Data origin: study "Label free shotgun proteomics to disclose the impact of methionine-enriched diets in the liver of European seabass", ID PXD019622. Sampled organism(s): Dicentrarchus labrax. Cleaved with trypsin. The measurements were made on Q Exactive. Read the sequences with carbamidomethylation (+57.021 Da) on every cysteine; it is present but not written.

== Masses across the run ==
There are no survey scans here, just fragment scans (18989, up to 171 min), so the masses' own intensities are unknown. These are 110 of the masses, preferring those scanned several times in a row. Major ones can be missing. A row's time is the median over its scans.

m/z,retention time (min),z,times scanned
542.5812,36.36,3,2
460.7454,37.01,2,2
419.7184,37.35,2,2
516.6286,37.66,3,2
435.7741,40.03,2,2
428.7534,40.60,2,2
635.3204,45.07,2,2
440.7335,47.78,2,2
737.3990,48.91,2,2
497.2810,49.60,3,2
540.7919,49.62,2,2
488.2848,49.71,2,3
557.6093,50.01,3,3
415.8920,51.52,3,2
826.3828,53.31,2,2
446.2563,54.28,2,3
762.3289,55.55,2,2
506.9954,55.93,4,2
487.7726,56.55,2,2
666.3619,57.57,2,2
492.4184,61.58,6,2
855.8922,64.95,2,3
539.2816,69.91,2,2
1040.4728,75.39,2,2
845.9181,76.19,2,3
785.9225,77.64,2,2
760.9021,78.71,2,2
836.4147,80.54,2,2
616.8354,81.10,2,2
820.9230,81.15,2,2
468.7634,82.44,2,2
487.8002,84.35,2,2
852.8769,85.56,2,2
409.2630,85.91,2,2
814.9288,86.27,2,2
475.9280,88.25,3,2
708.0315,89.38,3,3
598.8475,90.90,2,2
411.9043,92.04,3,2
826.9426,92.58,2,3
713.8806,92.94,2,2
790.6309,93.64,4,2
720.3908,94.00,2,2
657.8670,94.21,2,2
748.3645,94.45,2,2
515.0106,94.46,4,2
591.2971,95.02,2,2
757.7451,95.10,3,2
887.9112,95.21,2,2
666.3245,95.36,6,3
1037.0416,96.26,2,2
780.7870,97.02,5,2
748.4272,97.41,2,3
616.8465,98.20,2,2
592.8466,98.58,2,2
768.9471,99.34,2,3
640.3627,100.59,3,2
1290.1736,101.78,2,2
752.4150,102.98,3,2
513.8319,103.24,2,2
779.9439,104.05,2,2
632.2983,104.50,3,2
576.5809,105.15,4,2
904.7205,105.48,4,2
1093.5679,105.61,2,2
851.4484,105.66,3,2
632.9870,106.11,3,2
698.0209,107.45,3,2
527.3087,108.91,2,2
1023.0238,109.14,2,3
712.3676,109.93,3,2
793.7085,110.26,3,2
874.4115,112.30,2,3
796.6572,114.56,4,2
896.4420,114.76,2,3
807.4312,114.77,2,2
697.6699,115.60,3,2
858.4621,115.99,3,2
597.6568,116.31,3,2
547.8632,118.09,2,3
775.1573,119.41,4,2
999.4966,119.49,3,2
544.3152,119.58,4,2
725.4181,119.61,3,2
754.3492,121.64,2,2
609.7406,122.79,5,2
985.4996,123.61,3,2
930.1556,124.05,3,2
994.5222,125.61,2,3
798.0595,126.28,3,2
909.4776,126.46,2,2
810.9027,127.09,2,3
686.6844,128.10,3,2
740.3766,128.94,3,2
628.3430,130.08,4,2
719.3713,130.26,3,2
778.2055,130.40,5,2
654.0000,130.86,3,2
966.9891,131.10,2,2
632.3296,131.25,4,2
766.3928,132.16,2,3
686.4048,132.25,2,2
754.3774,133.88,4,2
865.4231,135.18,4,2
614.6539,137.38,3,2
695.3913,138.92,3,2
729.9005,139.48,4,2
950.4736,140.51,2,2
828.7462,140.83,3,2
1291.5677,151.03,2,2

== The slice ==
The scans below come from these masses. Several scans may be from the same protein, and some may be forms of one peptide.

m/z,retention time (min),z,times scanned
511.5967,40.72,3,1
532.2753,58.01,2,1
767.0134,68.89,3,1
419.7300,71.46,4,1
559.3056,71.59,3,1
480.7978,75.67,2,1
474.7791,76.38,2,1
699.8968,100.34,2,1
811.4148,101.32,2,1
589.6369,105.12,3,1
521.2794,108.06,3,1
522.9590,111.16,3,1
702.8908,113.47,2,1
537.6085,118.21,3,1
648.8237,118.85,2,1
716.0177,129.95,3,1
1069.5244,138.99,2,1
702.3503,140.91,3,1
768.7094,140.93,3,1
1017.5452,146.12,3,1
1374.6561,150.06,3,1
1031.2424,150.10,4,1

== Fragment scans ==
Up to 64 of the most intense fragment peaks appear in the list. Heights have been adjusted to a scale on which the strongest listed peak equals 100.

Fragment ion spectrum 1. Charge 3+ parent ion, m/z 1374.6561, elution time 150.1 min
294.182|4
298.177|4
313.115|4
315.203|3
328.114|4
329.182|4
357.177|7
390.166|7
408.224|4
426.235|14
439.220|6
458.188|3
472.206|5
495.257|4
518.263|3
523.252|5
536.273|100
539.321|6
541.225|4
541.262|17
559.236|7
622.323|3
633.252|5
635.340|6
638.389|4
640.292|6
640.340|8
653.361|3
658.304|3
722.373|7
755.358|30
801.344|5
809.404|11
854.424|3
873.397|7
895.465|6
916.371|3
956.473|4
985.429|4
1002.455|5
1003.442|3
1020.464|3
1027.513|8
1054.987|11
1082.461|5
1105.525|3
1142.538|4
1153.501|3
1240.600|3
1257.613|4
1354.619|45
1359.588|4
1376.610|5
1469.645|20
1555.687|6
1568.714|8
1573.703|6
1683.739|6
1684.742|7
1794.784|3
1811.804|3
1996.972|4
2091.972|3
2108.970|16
Assignments: 439.220 (y3) | 536.273 (y4) | 635.340 (y5) | 722.373 (y6) | 809.404 (y7) | 956.473 (y8) | 1027.513 (y9) | 1142.538 (y10) | 1354.619 (y12) | 1469.645 (y13) | 1568.714 (y14) | 1683.739 (y15) | 1811.804 (y16) | 2108.970 (y19) | 1054.987 (y19 2+) | 357.177 (b3) | 472.206 (b4) | 559.236 (b5) | 658.304 (b6) | 873.397 (b8) | 1020.464 (b9) | 1376.610 (b13) | 518.263 (y4-H2O) | 1794.784 (y16-NH3) | 541.225 (b5-H2O) | 640.292 (b6-H2O) | 1002.455 (b9-H2O) | 1003.442 (b9-NH3) | 1359.588 (b13-NH3) | 1996.972 (b19-NH3) | 329.182 (a3) | 298.177 (internal PSL) | 328.114 (internal DPD) | 390.166 (internal PYE) | 426.235 (internal NPLT) | 458.188 (internal QDVD) | 539.321 (internal PLTNL) | 541.262 (internal PSLQD) | 633.252 (internal PDDAFS) | 638.389 (internal PLTNLV) | 1684.742 (y15 13C)
Possible sequences:
* DLQDSVNTFGANNPLTNLVPSLQDVDPDDAFSSVPYEK, 0.99
From: Leukotriene A(4) hydrolase (lta4h, A0A8P4G1J4)

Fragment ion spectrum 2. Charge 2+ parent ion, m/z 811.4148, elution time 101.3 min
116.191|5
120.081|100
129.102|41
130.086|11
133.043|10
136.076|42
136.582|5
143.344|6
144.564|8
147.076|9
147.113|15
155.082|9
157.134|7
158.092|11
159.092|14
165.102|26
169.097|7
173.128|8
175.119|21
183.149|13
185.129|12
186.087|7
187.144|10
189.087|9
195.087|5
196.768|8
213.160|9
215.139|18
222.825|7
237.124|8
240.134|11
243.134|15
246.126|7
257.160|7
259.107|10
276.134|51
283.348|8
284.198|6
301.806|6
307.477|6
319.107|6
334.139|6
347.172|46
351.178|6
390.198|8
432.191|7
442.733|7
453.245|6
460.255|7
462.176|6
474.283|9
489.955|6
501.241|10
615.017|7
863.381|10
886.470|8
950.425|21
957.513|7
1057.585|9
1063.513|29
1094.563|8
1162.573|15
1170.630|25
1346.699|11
Assignments: 147.113 (y1) | 390.198 (y3) | 950.425 (y8) | 1063.513 (y9) | 1162.573 (y10) | 1346.699 (y12) | 276.134 (b2) | 347.172 (b3) | 460.255 (b4) | 129.102 (y1-H2O) | 130.086 (y1-NH3) | 257.160 (y2-H2O) | 259.107 (b2-NH3) | 284.198 (internal ALV) | 319.107 (internal SCA) | 432.191 (internal ISCA) | 120.081 (imm(F)) | 133.043 (imm(C(cam)))
Possible sequences:
* FQALVISCALEDQK, 0.99
From: BCL2 associated athanogene 2 (bag2, A0A8P4KH66)

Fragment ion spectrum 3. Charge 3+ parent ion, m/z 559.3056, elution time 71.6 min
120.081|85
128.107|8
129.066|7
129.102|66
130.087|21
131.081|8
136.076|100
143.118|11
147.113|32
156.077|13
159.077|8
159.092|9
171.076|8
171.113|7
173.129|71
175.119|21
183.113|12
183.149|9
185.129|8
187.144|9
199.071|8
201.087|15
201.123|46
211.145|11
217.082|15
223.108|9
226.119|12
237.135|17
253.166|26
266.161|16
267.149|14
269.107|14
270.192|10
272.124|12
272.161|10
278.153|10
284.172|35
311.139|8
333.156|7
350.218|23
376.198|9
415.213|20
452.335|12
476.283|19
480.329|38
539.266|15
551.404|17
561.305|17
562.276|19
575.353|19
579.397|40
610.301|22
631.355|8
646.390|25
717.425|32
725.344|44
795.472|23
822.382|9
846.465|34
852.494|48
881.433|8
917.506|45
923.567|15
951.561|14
Assignments: 147.113 (y1) | 284.172 (y2) | 415.213 (y3) | 562.276 (y4) | 725.344 (y5) | 881.433 (y7) | 270.192 (b2) | 480.329 (b4) | 579.397 (b5) | 795.472 (b7) | 852.494 (b8) | 951.561 (b9) | 476.283 (b9 2+) | 631.355 (b11 2+) | 129.102 (y1-H2O) | 130.087 (y1-NH3) | 266.161 (y2-H2O) | 253.166 (b2-NH3) | 350.218 (b3-NH3) | 175.119 (b3-H2O 2+) | 452.335 (a4) | 551.404 (a5) | 923.567 (a9) | 173.129 (internal VT-CO) | 183.113 (internal VT-H2O) | 183.149 (internal PL-CO) | 199.071 (internal TD-H2O) | 201.123 (internal VT) | 211.145 (internal PL) | 217.082 (internal TD) | 269.107 (internal MH) | 272.124 (internal DGV) | 311.139 (internal YF) | 120.081 (imm(F)) | 136.076 (imm(Y))
Possible sequences:
* LRPLVTDGVYFMHK, 0.99
From: Adenylosuccinate synthetase (adssl, A0A8C4I7Z0)

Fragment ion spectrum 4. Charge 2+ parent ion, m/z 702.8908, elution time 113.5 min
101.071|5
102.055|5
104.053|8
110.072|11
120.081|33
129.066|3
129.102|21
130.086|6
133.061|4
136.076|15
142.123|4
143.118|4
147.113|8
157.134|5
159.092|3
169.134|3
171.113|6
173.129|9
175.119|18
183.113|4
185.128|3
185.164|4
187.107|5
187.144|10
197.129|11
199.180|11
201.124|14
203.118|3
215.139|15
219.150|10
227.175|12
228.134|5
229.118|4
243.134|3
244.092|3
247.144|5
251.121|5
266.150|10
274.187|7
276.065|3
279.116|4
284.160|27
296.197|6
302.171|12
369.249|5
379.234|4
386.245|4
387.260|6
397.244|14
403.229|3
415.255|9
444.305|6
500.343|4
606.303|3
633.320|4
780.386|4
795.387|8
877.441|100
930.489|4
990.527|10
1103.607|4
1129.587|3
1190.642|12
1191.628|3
Assignments: 175.119 (y1) | 274.187 (y2) | 403.229 (y3) | 633.320 (y5) | 780.386 (y6) | 877.441 (y7) | 990.527 (y8) | 1103.607 (y9) | 1190.642 (y10) | 215.139 (b2) | 302.171 (b3) | 415.255 (b4) | 197.129 (b2-H2O) | 284.160 (b3-H2O) | 397.244 (b4-H2O) | 187.144 (a2) | 387.260 (a4) | 173.129 (internal SL-CO) | 183.113 (internal SL-H2O) | 199.180 (internal LL-CO) | 201.124 (internal SL) | 227.175 (internal LL) | 229.118 (internal EV) | 102.055 (imm(E)) | 120.081 (imm(F))
Possible sequences:
* LTSLLPFTEEVR, 0.99
From: Aryl hydrocarbon receptor (LOC127378970, A0A8C4DN80)

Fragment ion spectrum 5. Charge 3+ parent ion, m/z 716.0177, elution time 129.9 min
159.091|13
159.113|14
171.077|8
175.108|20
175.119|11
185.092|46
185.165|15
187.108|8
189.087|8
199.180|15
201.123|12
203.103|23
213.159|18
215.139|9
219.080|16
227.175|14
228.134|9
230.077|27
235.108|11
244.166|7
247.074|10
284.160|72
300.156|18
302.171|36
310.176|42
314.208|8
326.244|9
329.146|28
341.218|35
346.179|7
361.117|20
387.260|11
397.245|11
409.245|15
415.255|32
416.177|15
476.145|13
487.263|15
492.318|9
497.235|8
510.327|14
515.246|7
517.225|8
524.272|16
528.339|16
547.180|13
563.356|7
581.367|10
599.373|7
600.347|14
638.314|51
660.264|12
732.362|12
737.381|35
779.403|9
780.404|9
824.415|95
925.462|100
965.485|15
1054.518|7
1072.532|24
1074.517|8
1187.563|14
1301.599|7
Assignments: 310.176 (y2) | 409.245 (y3) | 524.272 (y4) | 638.314 (y5) | 737.381 (y6) | 824.415 (y7) | 925.462 (y8) | 1072.532 (y9) | 1187.563 (y10) | 1301.599 (y11) | 203.103 (b2) | 302.171 (b3) | 415.255 (b4) | 528.339 (b5) | 599.373 (b6) | 1074.517 (b10) | 1054.518 (y9-H2O) | 185.092 (b2-H2O) | 284.160 (b3-H2O) | 397.245 (b4-H2O) | 510.327 (b5-H2O) | 581.367 (b6-H2O) | 175.108 (a2) | 387.260 (a4) | 159.113 (internal SV-CO) | 171.077 (internal TS-H2O) | 185.165 (internal VL-CO) | 187.108 (internal SV) | 189.087 (internal TS) | 199.180 (internal LL-CO) | 201.123 (internal TV) | 213.159 (internal VL) | 219.080 (internal DM-CO) | 227.175 (internal LL) | 230.077 (internal ND) | 247.074 (internal DM) | 300.156 (internal LAD) | 314.208 (internal TVL) | 326.244 (internal VLL) | 329.146 (internal VND) | 361.117 (internal DMN) | 416.177 (internal SVND) | 476.145 (internal DMND)
Possible sequences:
* TTVLLADMNDFTSVNDVYK, 0.99
From: 2-iminobutanoate/2-iminopropanoate deaminase (LOC127366406, A0A8C4DVH9)

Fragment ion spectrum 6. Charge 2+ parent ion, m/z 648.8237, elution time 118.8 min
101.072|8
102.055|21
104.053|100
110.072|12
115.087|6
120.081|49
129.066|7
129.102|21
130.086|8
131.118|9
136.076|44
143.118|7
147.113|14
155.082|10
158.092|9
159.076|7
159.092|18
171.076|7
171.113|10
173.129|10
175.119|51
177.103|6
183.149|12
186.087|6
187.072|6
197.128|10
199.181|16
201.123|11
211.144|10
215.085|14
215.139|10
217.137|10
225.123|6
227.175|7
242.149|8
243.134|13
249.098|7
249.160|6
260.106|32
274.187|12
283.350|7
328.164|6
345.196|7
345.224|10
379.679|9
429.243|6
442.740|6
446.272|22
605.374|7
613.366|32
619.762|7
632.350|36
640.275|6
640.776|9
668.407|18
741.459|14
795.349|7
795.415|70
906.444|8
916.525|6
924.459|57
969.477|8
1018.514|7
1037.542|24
Assignments: 175.119 (y1) | 345.224 (y3) | 446.272 (y4) | 632.350 (y5) | 795.415 (y6) | 924.459 (y7) | 1037.542 (y8) | 129.066 (b2) | 260.106 (b3) | 158.092 (y1-NH3) | 429.243 (y4-NH3) | 906.444 (y7-H2O) | 101.072 (a2) | 143.118 (internal GL-CO) | 159.076 (internal TG) | 171.113 (internal GL) | 215.139 (internal LE-CO) | 225.123 (internal LE-H2O) | 243.134 (internal LE) | 102.055 (imm(E)) | 104.053 (imm(M)) | 136.076 (imm(Y)) | 159.092 (imm(W))
Possible sequences:
* AGMLEYWTGLR, 0.99
From: peptidylprolyl isomerase (A0A8P4GMZ3)

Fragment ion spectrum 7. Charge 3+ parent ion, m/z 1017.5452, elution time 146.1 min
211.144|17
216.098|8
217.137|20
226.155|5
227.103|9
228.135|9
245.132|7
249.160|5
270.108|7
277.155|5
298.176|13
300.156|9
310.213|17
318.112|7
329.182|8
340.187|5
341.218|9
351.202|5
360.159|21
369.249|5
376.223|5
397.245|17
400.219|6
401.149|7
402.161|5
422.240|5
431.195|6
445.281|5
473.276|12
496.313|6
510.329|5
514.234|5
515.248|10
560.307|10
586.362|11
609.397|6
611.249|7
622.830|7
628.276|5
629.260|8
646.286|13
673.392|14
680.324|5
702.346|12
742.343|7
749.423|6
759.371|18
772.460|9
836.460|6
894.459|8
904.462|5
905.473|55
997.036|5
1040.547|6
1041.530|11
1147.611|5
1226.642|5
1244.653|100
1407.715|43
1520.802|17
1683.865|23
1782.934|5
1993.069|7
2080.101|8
Assignments: 351.202 (y3) | 422.240 (y4) | 680.324 (y6) | 905.473 (y8) | 1244.653 (y11) | 622.830 (y11 2+) | 1407.715 (y12) | 1520.802 (y13) | 1683.865 (y14) | 1782.934 (y15) | 1993.069 (y17) | 997.036 (y17 2+) | 2080.101 (y18) | 1040.547 (y18 2+) | 245.132 (b2) | 360.159 (b3) | 431.195 (b4) | 646.286 (b6) | 759.371 (b7) | 1226.642 (y11-H2O) | 514.234 (b5-H2O) | 628.276 (b6-H2O) | 629.260 (b6-NH3) | 742.343 (b7-NH3) | 1041.530 (b10-NH3) | 217.137 (a2) | 211.144 (internal PL) | 216.098 (internal TN) | 226.155 (internal PK) | 227.103 (internal PE) | 228.135 (internal NI) | 249.160 (internal YL-CO) | 277.155 (internal YL) | 298.176 (internal SPL) | 310.213 (internal PLV) | 318.112 (internal MDA) | 329.182 (internal TNI) | 340.187 (internal PEI) | 341.218 (internal NIL) | 376.223 (internal LVY) | 397.245 (internal LVSP) | 400.219 (internal ATNI) | 402.161 (internal DATN) | 473.276 (internal PLVY) | 586.362 (internal PLVYL) | 702.346 (internal PKEEAF) | 749.423 (internal PLVYLY)
Possible sequences:
* IMDATNILVSPLVYLYPEIPKEEAFGK, 0.99
From: Signal transducer and activator of transcription (stat3, A0A8C4HUC6)

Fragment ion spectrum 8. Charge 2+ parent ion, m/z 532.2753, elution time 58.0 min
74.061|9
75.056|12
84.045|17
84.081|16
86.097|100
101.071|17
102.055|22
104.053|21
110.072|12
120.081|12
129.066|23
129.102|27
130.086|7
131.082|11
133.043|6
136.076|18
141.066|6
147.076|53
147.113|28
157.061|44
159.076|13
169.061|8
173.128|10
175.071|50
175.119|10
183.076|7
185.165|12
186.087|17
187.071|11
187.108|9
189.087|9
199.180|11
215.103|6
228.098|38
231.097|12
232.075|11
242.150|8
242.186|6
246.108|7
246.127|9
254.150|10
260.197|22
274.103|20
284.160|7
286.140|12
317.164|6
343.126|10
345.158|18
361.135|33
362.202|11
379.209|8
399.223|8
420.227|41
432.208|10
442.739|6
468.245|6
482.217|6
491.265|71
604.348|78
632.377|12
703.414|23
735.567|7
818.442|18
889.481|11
Assignments: 147.113 (y1) | 260.197 (y2) | 420.227 (y3) | 491.265 (y4) | 604.348 (y5) | 703.414 (y6) | 818.442 (y7) | 889.481 (y8) | 175.071 (b2) | 246.108 (b3) | 361.135 (b4) | 129.102 (y1-H2O) | 130.086 (y1-NH3) | 242.186 (y2-H2O) | 157.061 (b2-H2O) | 228.098 (b3-H2O) | 343.126 (b4-H2O) | 147.076 (a2) | 131.082 (internal SA-CO) | 141.066 (internal SA-H2O) | 159.076 (internal SA) | 187.071 (internal AD) | 187.108 (internal DV-CO) | 215.103 (internal DV) | 232.075 (internal AC) | 274.103 (internal SAD) | 286.140 (internal ADV) | 345.158 (internal IAC) | 399.223 (internal ADVI) | 84.081 (imm(K-NH3)) | 86.097 (imm(L/I)) | 133.043 (imm(C(cam)))
Possible sequences:
* SSADVIACLK, 0.99
From: Histamine N-methyltransferase (LOC127366064, A0A8C4NUR8)

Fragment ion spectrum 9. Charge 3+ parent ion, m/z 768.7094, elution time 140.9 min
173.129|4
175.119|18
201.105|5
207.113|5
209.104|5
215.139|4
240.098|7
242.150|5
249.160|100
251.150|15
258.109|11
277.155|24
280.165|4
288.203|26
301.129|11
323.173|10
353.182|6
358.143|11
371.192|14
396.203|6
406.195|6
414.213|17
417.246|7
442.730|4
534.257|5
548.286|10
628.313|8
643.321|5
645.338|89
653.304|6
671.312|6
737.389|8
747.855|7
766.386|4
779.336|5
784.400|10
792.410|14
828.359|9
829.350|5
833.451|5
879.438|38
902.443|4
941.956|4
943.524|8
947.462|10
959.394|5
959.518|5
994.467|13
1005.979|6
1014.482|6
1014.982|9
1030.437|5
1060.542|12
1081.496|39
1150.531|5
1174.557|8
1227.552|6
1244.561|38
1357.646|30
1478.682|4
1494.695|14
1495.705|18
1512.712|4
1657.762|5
Assignments: 175.119 (y1) | 288.203 (y2) | 417.246 (y3) | 548.286 (y4) | 645.338 (y5) | 323.173 (y5 2+) | 792.410 (y6) | 879.438 (y7) | 994.467 (y8) | 1081.496 (y9) | 1244.561 (y10) | 1357.646 (y11) | 1494.695 (y12) | 747.855 (y12 2+) | 1657.762 (y13) | 1014.482 (y16 2+) | 277.155 (b2) | 406.195 (b3) | 534.257 (b4) | 947.462 (b7) | 1060.542 (b8) | 1512.712 (b12) | 628.313 (y5-NH3) | 249.160 (a2) | 240.098 (internal EQ-H2O) | 242.150 (internal QL) | 251.150 (internal HL) | 258.109 (internal EQ) | 301.129 (internal YH) | 353.182 (internal LEQ-H2O) | 358.143 (internal PME) | 371.192 (internal LEQ) | 414.213 (internal LYH) | 1014.982 (y16 2+ 13C) | 1495.705 (y12 13C)
Possible sequences:
* YLEQLYHLYSDSFPMELR, 0.90
From: Signal transducer and activator of transcription (stat3, A0A8C4HUC6)

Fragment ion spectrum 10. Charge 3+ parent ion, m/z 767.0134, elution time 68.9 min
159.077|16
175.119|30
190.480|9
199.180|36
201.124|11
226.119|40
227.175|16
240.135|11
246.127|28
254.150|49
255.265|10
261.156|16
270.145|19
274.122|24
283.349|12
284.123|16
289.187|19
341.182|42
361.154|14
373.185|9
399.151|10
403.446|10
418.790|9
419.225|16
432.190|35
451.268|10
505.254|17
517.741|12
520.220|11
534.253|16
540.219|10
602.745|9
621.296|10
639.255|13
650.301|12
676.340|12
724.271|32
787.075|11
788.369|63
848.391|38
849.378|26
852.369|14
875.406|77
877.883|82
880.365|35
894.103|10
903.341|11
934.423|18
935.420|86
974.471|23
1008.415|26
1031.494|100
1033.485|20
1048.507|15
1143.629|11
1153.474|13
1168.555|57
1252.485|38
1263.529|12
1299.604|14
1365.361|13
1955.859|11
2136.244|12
Assignments: none
Possible sequences: not identified

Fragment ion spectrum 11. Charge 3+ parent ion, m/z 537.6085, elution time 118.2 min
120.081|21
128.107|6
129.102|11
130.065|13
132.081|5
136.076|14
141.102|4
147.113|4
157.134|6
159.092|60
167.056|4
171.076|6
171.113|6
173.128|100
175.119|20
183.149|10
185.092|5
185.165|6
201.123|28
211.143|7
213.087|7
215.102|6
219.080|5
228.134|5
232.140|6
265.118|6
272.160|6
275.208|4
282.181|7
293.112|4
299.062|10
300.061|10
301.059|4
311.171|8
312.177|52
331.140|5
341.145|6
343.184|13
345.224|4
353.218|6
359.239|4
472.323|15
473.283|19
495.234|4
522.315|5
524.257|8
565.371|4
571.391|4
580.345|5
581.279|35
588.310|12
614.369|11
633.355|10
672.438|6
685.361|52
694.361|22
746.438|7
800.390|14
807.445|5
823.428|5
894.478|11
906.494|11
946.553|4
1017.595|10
Assignments: 175.119 (y1) | 312.177 (y2) | 524.257 (y4) | 581.279 (y5) | 694.361 (y6) | 807.445 (y7) | 894.478 (y8) | 201.123 (b2) | 173.128 (a2) | 171.113 (internal LG) | 185.092 (internal PD-CO) | 213.087 (internal PD) | 331.140 (internal WGS) | 159.092 (imm(W))
Possible sequences:
* SLWGSWSILGPDHR, 0.99
From: N-acyl-phosphatidylethanolamine-hydrolyzing phospholipase D (A0A8C4HDH4)

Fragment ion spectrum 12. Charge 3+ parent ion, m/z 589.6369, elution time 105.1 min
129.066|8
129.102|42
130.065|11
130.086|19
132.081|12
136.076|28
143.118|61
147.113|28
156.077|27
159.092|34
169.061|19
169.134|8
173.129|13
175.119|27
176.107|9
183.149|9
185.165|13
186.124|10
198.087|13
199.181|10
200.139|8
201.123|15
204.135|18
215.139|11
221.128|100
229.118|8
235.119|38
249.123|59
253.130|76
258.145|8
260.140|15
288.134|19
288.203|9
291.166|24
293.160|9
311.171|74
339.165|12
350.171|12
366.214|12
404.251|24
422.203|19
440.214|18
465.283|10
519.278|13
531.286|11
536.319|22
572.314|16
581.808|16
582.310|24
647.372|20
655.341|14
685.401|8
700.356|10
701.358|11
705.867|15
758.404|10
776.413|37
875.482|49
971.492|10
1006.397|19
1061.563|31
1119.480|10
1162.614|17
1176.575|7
Assignments: 147.113 (y1) | 204.135 (y2) | 291.166 (y3) | 404.251 (y4) | 519.278 (y5) | 260.140 (y5 2+) | 647.372 (y6) | 776.413 (y7) | 875.482 (y8) | 1061.563 (y9) | 531.286 (y9 2+) | 1162.614 (y10) | 581.808 (y10 2+) | 655.341 (y11 2+) | 705.867 (y12 2+) | 129.102 (y1-H2O) | 130.086 (y1-NH3) | 186.124 (y2-H2O) | 758.404 (y7-H2O) | 169.061 (b2-H2O) | 339.165 (b4-H2O) | 440.214 (b5-H2O) | 258.145 (internal ISG) | 350.171 (internal TFT) | 159.092 (imm(W))
Possible sequences:
* EGGITFTWVEKDISGK, 0.99
From: Signal transducer and activator of transcription (stat3, A0A8C4HUC6)

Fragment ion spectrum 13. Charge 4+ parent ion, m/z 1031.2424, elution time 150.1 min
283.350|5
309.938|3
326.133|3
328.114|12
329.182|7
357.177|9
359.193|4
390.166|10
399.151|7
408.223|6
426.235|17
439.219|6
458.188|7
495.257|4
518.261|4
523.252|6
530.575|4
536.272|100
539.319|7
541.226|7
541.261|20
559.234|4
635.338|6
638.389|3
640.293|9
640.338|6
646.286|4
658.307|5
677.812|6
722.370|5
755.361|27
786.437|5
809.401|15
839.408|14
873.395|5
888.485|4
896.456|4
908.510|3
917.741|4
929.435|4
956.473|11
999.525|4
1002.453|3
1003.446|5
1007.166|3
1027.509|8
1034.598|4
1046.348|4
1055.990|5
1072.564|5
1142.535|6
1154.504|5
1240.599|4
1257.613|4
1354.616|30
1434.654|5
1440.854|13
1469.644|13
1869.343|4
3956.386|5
The same neutral mass as scan 1, in a different charge state and at about the same time. The peaks in common include scan 1's y5, y6, y7, y8, y9, y10, y12 and y13.
Assignments: 439.219 (y3) | 536.272 (y4) | 635.338 (y5) | 722.370 (y6) | 809.401 (y7) | 956.473 (y8) | 1027.509 (y9) | 1142.535 (y10) | 1354.616 (y12) | 677.812 (y12 2+) | 1469.644 (y13) | 357.177 (b3) | 559.234 (b5) | 658.307 (b6) | 873.395 (b8) | 518.261 (y4-H2O) | 541.226 (b5-H2O) | 640.293 (b6-H2O) | 1002.453 (b9-H2O) | 329.182 (a3) | 328.114 (internal DPD) | 390.166 (internal PYE) | 399.151 (internal PDDA) | 426.235 (internal NPLT) | 458.188 (internal QDVD) | 539.319 (internal PLTNL) | 541.261 (internal PSLQD) | 638.389 (internal PLTNLV)
Possible sequences:
* DLQDSVNTFGANNPLTNLVPSLQDVDPDDAFSSVPYEK, 0.90
From: Leukotriene A(4) hydrolase (lta4h, A0A8P4G1J4)

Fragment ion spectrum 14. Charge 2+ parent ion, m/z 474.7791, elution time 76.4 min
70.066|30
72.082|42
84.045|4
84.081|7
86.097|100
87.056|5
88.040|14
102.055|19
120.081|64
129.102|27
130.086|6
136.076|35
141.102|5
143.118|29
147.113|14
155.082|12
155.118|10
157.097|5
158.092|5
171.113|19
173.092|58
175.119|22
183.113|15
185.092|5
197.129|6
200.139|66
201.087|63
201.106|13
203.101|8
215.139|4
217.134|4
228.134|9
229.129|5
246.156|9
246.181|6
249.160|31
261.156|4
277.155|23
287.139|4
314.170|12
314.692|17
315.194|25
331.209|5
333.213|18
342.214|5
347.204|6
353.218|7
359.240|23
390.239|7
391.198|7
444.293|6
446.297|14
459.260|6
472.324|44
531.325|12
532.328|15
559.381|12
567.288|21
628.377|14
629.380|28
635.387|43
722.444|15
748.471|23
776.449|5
Assignments: 175.119 (y1) | 246.156 (y2) | 359.240 (y3) | 472.324 (y4) | 635.387 (y5) | 748.471 (y6) | 201.087 (b2) | 314.170 (b3) | 158.092 (y1-NH3) | 229.129 (y2-NH3) | 342.214 (y3-NH3) | 173.092 (a2) | 390.239 (internal LYI) | 84.045 (imm(E-H2O)) | 86.097 (imm(L/I)) | 102.055 (imm(E)) | 136.076 (imm(Y))
Possible sequences:
* AELYILAR, 0.99
From: Acetylserotonin O-methyltransferase-like (asmtl, A0A8C4EK97)

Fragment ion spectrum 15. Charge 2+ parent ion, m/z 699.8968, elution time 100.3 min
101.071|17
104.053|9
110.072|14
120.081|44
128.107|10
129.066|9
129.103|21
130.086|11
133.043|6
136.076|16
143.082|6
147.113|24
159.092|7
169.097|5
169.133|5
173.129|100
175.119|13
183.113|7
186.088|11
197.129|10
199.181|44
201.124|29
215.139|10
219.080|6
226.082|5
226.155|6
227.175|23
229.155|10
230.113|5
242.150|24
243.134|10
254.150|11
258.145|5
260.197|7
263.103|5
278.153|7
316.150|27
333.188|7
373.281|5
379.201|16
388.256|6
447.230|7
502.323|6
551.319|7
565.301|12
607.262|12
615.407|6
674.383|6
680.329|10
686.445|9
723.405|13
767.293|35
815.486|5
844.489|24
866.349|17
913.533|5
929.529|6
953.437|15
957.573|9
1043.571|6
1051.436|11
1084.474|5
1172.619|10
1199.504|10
Assignments: none
Possible sequences: no confident match

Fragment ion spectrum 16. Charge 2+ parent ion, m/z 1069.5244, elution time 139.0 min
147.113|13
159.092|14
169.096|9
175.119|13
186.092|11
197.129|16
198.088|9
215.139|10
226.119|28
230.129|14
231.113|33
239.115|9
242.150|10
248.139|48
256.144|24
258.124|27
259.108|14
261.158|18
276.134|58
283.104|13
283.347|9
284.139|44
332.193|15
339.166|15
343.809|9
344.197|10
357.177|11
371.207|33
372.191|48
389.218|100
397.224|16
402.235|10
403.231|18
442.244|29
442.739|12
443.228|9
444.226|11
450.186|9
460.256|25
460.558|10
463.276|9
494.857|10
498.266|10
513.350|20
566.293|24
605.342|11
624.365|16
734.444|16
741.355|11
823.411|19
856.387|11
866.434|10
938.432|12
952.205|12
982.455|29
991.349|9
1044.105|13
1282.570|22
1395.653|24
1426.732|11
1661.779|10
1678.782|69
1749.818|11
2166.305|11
Assignments: 147.113 (y1) | 261.158 (y2) | 332.193 (y3) | 403.231 (y4) | 566.293 (y5) | 823.411 (y7) | 938.432 (y8) | 1282.570 (y11) | 1395.653 (y12) | 1678.782 (y14) | 1749.818 (y15) | 276.134 (b2) | 389.218 (b3) | 460.256 (b4) | 258.124 (b2-H2O) | 259.108 (b2-NH3) | 371.207 (b3-H2O) | 372.191 (b3-NH3) | 442.244 (b4-H2O) | 443.228 (b4-NH3) | 248.139 (a2) | 169.096 (internal AP) | 256.144 (internal PW-CO) | 284.139 (internal PW) | 397.224 (internal PWI) | 741.355 (internal PWIESQ) | 159.092 (imm(W))
Possible sequences:
* QFLAPWIESQDWAYAANK, 0.99
From: Signal transducer and activator of transcription (stat3, A0A8C4HUC6)

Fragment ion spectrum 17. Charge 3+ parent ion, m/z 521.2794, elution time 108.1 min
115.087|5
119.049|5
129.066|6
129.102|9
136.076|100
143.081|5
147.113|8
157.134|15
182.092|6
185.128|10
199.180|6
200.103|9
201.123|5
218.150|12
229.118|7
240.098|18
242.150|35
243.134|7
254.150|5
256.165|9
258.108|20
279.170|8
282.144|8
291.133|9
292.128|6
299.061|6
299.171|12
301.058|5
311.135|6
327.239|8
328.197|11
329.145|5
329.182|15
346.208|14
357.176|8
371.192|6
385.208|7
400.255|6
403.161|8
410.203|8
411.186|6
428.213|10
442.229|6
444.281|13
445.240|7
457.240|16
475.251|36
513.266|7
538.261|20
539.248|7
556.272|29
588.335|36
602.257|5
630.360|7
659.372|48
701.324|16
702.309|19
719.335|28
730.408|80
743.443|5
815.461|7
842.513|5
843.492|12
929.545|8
Assignments: 147.113 (y1) | 218.150 (y2) | 346.208 (y3) | 475.251 (y4) | 588.335 (y5) | 659.372 (y6) | 730.408 (y7) | 843.492 (y8) | 200.103 (b2) | 299.171 (b3) | 428.213 (b4) | 556.272 (b5) | 719.335 (b6) | 129.102 (y1-H2O) | 201.123 (y2-NH3) | 328.197 (y3-H2O) | 329.182 (y3-NH3) | 457.240 (y4-H2O) | 182.092 (b2-H2O) | 282.144 (b3-NH3) | 410.203 (b4-H2O) | 411.186 (b4-NH3) | 538.261 (b5-H2O) | 539.248 (b5-NH3) | 701.324 (b6-H2O) | 702.309 (b6-NH3) | 115.087 (internal AA-CO) | 143.081 (internal AA) | 157.134 (internal LA-CO) | 185.128 (internal LA) | 229.118 (internal VE) | 240.098 (internal EQ-H2O) | 243.134 (internal IE) | 256.165 (internal LAA) | 258.108 (internal EQ) | 292.128 (internal QY) | 311.135 (internal EQA-H2O) | 329.145 (internal EQA) | 357.176 (internal VEQ) | 371.192 (internal IEQ) | 385.208 (internal AAIE) | 442.229 (internal AIEQ) | 136.076 (imm(Y))
Possible sequences:
* QAVEQYLAAIEQAK, 0.99
From: Alpha-aminoadipic semialdehyde dehydrogenase (aldh7a1, A0A8P4GDB5)
Probable co-eluting peptide: ISVLWPSLK (2+, m/z 521.82): 444.281 (y4) | 630.360 (y5) | 743.443 (y6) | 842.513 (y7) | 929.545 (y8)

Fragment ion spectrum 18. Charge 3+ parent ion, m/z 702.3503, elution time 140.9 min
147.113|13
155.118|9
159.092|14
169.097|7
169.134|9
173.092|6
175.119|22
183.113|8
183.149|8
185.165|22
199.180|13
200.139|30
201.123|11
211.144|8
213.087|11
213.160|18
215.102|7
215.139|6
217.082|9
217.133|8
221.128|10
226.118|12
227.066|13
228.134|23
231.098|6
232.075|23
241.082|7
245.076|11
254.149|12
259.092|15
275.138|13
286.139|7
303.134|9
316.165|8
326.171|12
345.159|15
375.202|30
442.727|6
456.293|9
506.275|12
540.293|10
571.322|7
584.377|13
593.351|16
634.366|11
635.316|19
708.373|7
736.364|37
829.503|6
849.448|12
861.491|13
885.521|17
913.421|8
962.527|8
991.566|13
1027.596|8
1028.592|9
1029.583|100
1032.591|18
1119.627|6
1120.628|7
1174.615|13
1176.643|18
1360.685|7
Assignments: 175.119 (y1) | 506.275 (y4) | 635.316 (y5) | 736.364 (y6) | 849.448 (y7) | 962.527 (y8) | 1174.615 (y10) | 1360.685 (y11) | 245.076 (b2) | 227.066 (b2-H2O) | 913.421 (b7-H2O) | 217.082 (a2) | 326.171 (internal PDL) | 540.293 (internal PQKW) | 159.092 (imm(W))
Possible sequences:
* EDFPQKWPDLLTEMVTR, 0.99
From: Exportin-2 (A0A8C4HZ24)
Probable co-eluting peptide: NLFPANLVAAAFR (2+, m/z 702.39): 228.134 (b2) | 375.202 (b3) | 634.366 (y6) | 861.491 (y8) | 1029.583 (y10) | 1176.643 (y11)

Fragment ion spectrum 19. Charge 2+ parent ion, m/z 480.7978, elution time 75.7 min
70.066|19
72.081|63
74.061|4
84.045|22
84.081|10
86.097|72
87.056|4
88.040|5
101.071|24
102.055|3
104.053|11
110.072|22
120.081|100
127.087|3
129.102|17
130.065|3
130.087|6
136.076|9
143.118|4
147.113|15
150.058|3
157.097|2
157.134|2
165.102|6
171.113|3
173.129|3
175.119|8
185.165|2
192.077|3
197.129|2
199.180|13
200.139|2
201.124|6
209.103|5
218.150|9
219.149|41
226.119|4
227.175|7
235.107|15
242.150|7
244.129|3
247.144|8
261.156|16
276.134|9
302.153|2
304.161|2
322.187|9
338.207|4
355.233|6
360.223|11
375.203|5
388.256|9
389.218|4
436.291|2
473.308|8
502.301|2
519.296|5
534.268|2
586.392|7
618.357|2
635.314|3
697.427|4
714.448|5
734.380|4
Assignments: 147.113 (y1) | 261.156 (y2) | 360.223 (y3) | 473.308 (y4) | 586.392 (y5) | 714.448 (y6) | 247.144 (b2) | 375.203 (b3) | 129.102 (y1-H2O) | 130.087 (y1-NH3) | 244.129 (y2-NH3) | 697.427 (y6-NH3) | 219.149 (a2) | 199.180 (internal LL-CO) | 227.175 (internal LL) | 242.150 (internal QL) | 276.134 (internal FQ) | 355.233 (internal QLL) | 389.218 (internal FQL) | 502.301 (internal FQLL) | 72.081 (imm(V)) | 84.045 (imm(Q-NH3)) | 84.081 (imm(K-NH3)) | 86.097 (imm(L/I)) | 87.056 (imm(N)) | 101.071 (imm(Q)) | 120.081 (imm(F))
Possible sequences:
* VFQLLVNK, 0.99
From: Signal transducer and activator of transcription (stat2, A0A8C4DIS3)

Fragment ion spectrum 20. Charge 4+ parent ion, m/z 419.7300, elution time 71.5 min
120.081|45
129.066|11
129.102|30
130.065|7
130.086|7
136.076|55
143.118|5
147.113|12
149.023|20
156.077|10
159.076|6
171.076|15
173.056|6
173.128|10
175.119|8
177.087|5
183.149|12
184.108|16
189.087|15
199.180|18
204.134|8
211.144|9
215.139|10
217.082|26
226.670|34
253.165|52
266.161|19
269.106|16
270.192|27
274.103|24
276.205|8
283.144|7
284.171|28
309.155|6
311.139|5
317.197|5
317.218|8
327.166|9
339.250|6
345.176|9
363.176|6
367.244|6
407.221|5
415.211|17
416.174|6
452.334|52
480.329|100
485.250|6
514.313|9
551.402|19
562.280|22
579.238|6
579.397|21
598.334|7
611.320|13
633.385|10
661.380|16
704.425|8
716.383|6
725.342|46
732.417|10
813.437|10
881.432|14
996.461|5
The same neutral mass as scan 3, at another charge and at about the same time. The peaks in common include scan 3's b4, b5, y1, y2, y3, y4, y5 and y7.
Assignments: 147.113 (y1) | 284.171 (y2) | 415.211 (y3) | 562.280 (y4) | 725.342 (y5) | 363.176 (y5 2+) | 881.432 (y7) | 996.461 (y8) | 270.192 (b2) | 367.244 (b3) | 480.329 (b4) | 579.397 (b5) | 129.102 (y1-H2O) | 130.086 (y1-NH3) | 266.161 (y2-H2O) | 253.165 (b2-NH3) | 175.119 (b3-H2O 2+) | 339.250 (a3) | 452.334 (a4) | 551.402 (a5) | 173.056 (internal DG) | 183.149 (internal PL-CO) | 189.087 (internal TD-CO) | 211.144 (internal PL) | 217.082 (internal TD) | 269.106 (internal MH) | 274.103 (internal TDG) | 283.144 (internal YF-CO) | 311.139 (internal YF) | 416.174 (internal FMH) | 579.238 (internal YFMH) | 120.081 (imm(F)) | 136.076 (imm(Y))
Possible sequences:
* LRPLVTDGVYFMHK, 0.99
From: Adenylosuccinate synthetase (adssl, A0A8C4I7Z0)

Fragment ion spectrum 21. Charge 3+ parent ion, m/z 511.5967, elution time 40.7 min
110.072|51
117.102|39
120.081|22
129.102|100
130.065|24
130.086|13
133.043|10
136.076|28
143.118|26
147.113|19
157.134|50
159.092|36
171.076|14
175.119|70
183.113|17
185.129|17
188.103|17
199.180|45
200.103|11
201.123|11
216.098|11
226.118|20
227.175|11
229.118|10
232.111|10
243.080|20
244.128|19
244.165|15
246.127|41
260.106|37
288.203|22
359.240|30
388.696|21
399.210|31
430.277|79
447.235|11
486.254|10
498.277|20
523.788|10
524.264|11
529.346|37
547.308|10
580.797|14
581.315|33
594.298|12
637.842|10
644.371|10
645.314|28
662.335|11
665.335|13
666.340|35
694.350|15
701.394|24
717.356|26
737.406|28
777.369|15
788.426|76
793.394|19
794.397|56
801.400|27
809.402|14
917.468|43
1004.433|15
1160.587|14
Assignments: 175.119 (y1) | 288.203 (y2) | 359.240 (y3) | 430.277 (y4) | 529.346 (y5) | 644.371 (y6) | 701.394 (y7) | 788.426 (y8) | 917.468 (y9) | 1160.587 (y11) | 580.797 (y11 2+) | 717.356 (y13 2+) | 260.106 (b2) | 1004.433 (b9) | 232.111 (a2) | 486.254 (internal IDKE) | 133.043 (imm(C(cam)))
Possible sequences:
* VCIDKESGDVAAIR, 0.99
From: Signal transducer and activator of transcription (stat3, A0A8C4HUC6)

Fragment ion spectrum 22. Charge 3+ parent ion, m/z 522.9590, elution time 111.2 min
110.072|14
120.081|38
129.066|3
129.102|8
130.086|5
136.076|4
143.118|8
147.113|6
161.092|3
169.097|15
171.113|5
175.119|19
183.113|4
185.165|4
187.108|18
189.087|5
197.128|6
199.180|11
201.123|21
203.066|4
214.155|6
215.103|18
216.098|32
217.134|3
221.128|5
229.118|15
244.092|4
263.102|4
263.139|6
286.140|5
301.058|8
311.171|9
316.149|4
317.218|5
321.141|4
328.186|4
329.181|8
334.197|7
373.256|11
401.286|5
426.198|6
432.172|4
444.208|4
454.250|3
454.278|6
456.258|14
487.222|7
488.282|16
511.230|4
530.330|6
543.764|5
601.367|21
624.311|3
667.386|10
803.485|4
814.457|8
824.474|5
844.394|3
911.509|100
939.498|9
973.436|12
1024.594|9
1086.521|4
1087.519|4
Assignments: 175.119 (y1) | 401.286 (y3) | 530.330 (y4) | 667.386 (y5) | 334.197 (y5 2+) | 814.457 (y6) | 911.509 (y7) | 456.258 (y7 2+) | 1024.594 (y8) | 215.103 (b2) | 328.186 (b3) | 187.108 (a2) | 183.113 (internal LS-H2O) | 201.123 (internal LS) | 216.098 (internal SQ) | 229.118 (internal DL) | 311.171 (internal LSQ-H2O) | 316.149 (internal DLS) | 329.181 (internal LSQ) | 444.208 (internal DLSQ) | 511.230 (internal PFHE) | 624.311 (internal PFHEI) | 110.072 (imm(H)) | 120.081 (imm(F))
Possible sequences:
* VDLSQIPFHEIIR, 0.99
From: Signal transducer and activator of transcription (stat2, A0A8C4DIS3)

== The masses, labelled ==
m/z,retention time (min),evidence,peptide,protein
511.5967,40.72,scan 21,VCIDKESGDVAAIR,stat3
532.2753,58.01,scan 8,SSADVIACLK,Histamine N-methyltransferase (A0A8C4NUR8)
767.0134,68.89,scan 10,unlabelled,-
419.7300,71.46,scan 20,LRPLVTDGVYFMHK,adssl
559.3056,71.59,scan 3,LRPLVTDGVYFMHK,adssl
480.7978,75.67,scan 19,VFQLLVNK,stat2
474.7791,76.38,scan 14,AELYILAR,asmtl
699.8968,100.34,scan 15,unlabelled,-
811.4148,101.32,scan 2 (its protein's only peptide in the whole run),FQALVISCALEDQK,bag2 (rests on one peptide)
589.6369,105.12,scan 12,EGGITFTWVEKDISGK,stat3
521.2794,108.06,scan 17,QAVEQYLAAIEQAK,aldh7a1
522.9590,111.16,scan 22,VDLSQIPFHEIIR,stat2
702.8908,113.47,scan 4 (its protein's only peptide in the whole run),LTSLLPFTEEVR,Aryl hydrocarbon receptor (A0A8C4DN80) (rests on one peptide)
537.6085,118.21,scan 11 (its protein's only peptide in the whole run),SLWGSWSILGPDHR,N-acyl-phosphatidylethanolamine-hydrolyzing phospholipase D (A0A8C4HDH4) (rests on one peptide)
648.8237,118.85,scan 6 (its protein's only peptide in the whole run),AGMLEYWTGLR,peptidylprolyl isomerase (A0A8P4GMZ3) (rests on one peptide)
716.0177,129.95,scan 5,TTVLLADMNDFTSVNDVYK,2-iminobutanoate/2-iminopropanoate deaminase (A0A8C4DVH9)
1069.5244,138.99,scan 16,QFLAPWIESQDWAYAANK,stat3
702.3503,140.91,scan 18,EDFPQKWPDLLTEMVTR,Exportin-2 (A0A8C4HZ24)
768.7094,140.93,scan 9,YLEQLYHLYSDSFPMELR,stat3
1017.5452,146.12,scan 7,IMDATNILVSPLVYLYPEIPKEEAFGK,stat3
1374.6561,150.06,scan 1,DLQDSVNTFGANNPLTNLVPSLQDVDPDDAFSSVPYEK,lta4h
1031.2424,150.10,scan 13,DLQDSVNTFGANNPLTNLVPSLQDVDPDDAFSSVPYEK,lta4h

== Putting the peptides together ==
- Scans 7, 9, 12, 16 and 21: 5 peptides of Signal transducer and activator of transcription (stat3, A0A8C4HUC6). These scans cover residues 14-49, 367-380, 617-632 and 660-686 of its 784 residues.
- Scans 19 and 22: 2 peptides of Signal transducer and activator of transcription (stat2, A0A8C4DIS3). These scans cover residues 195-202 and 628-640 of its 798 residues.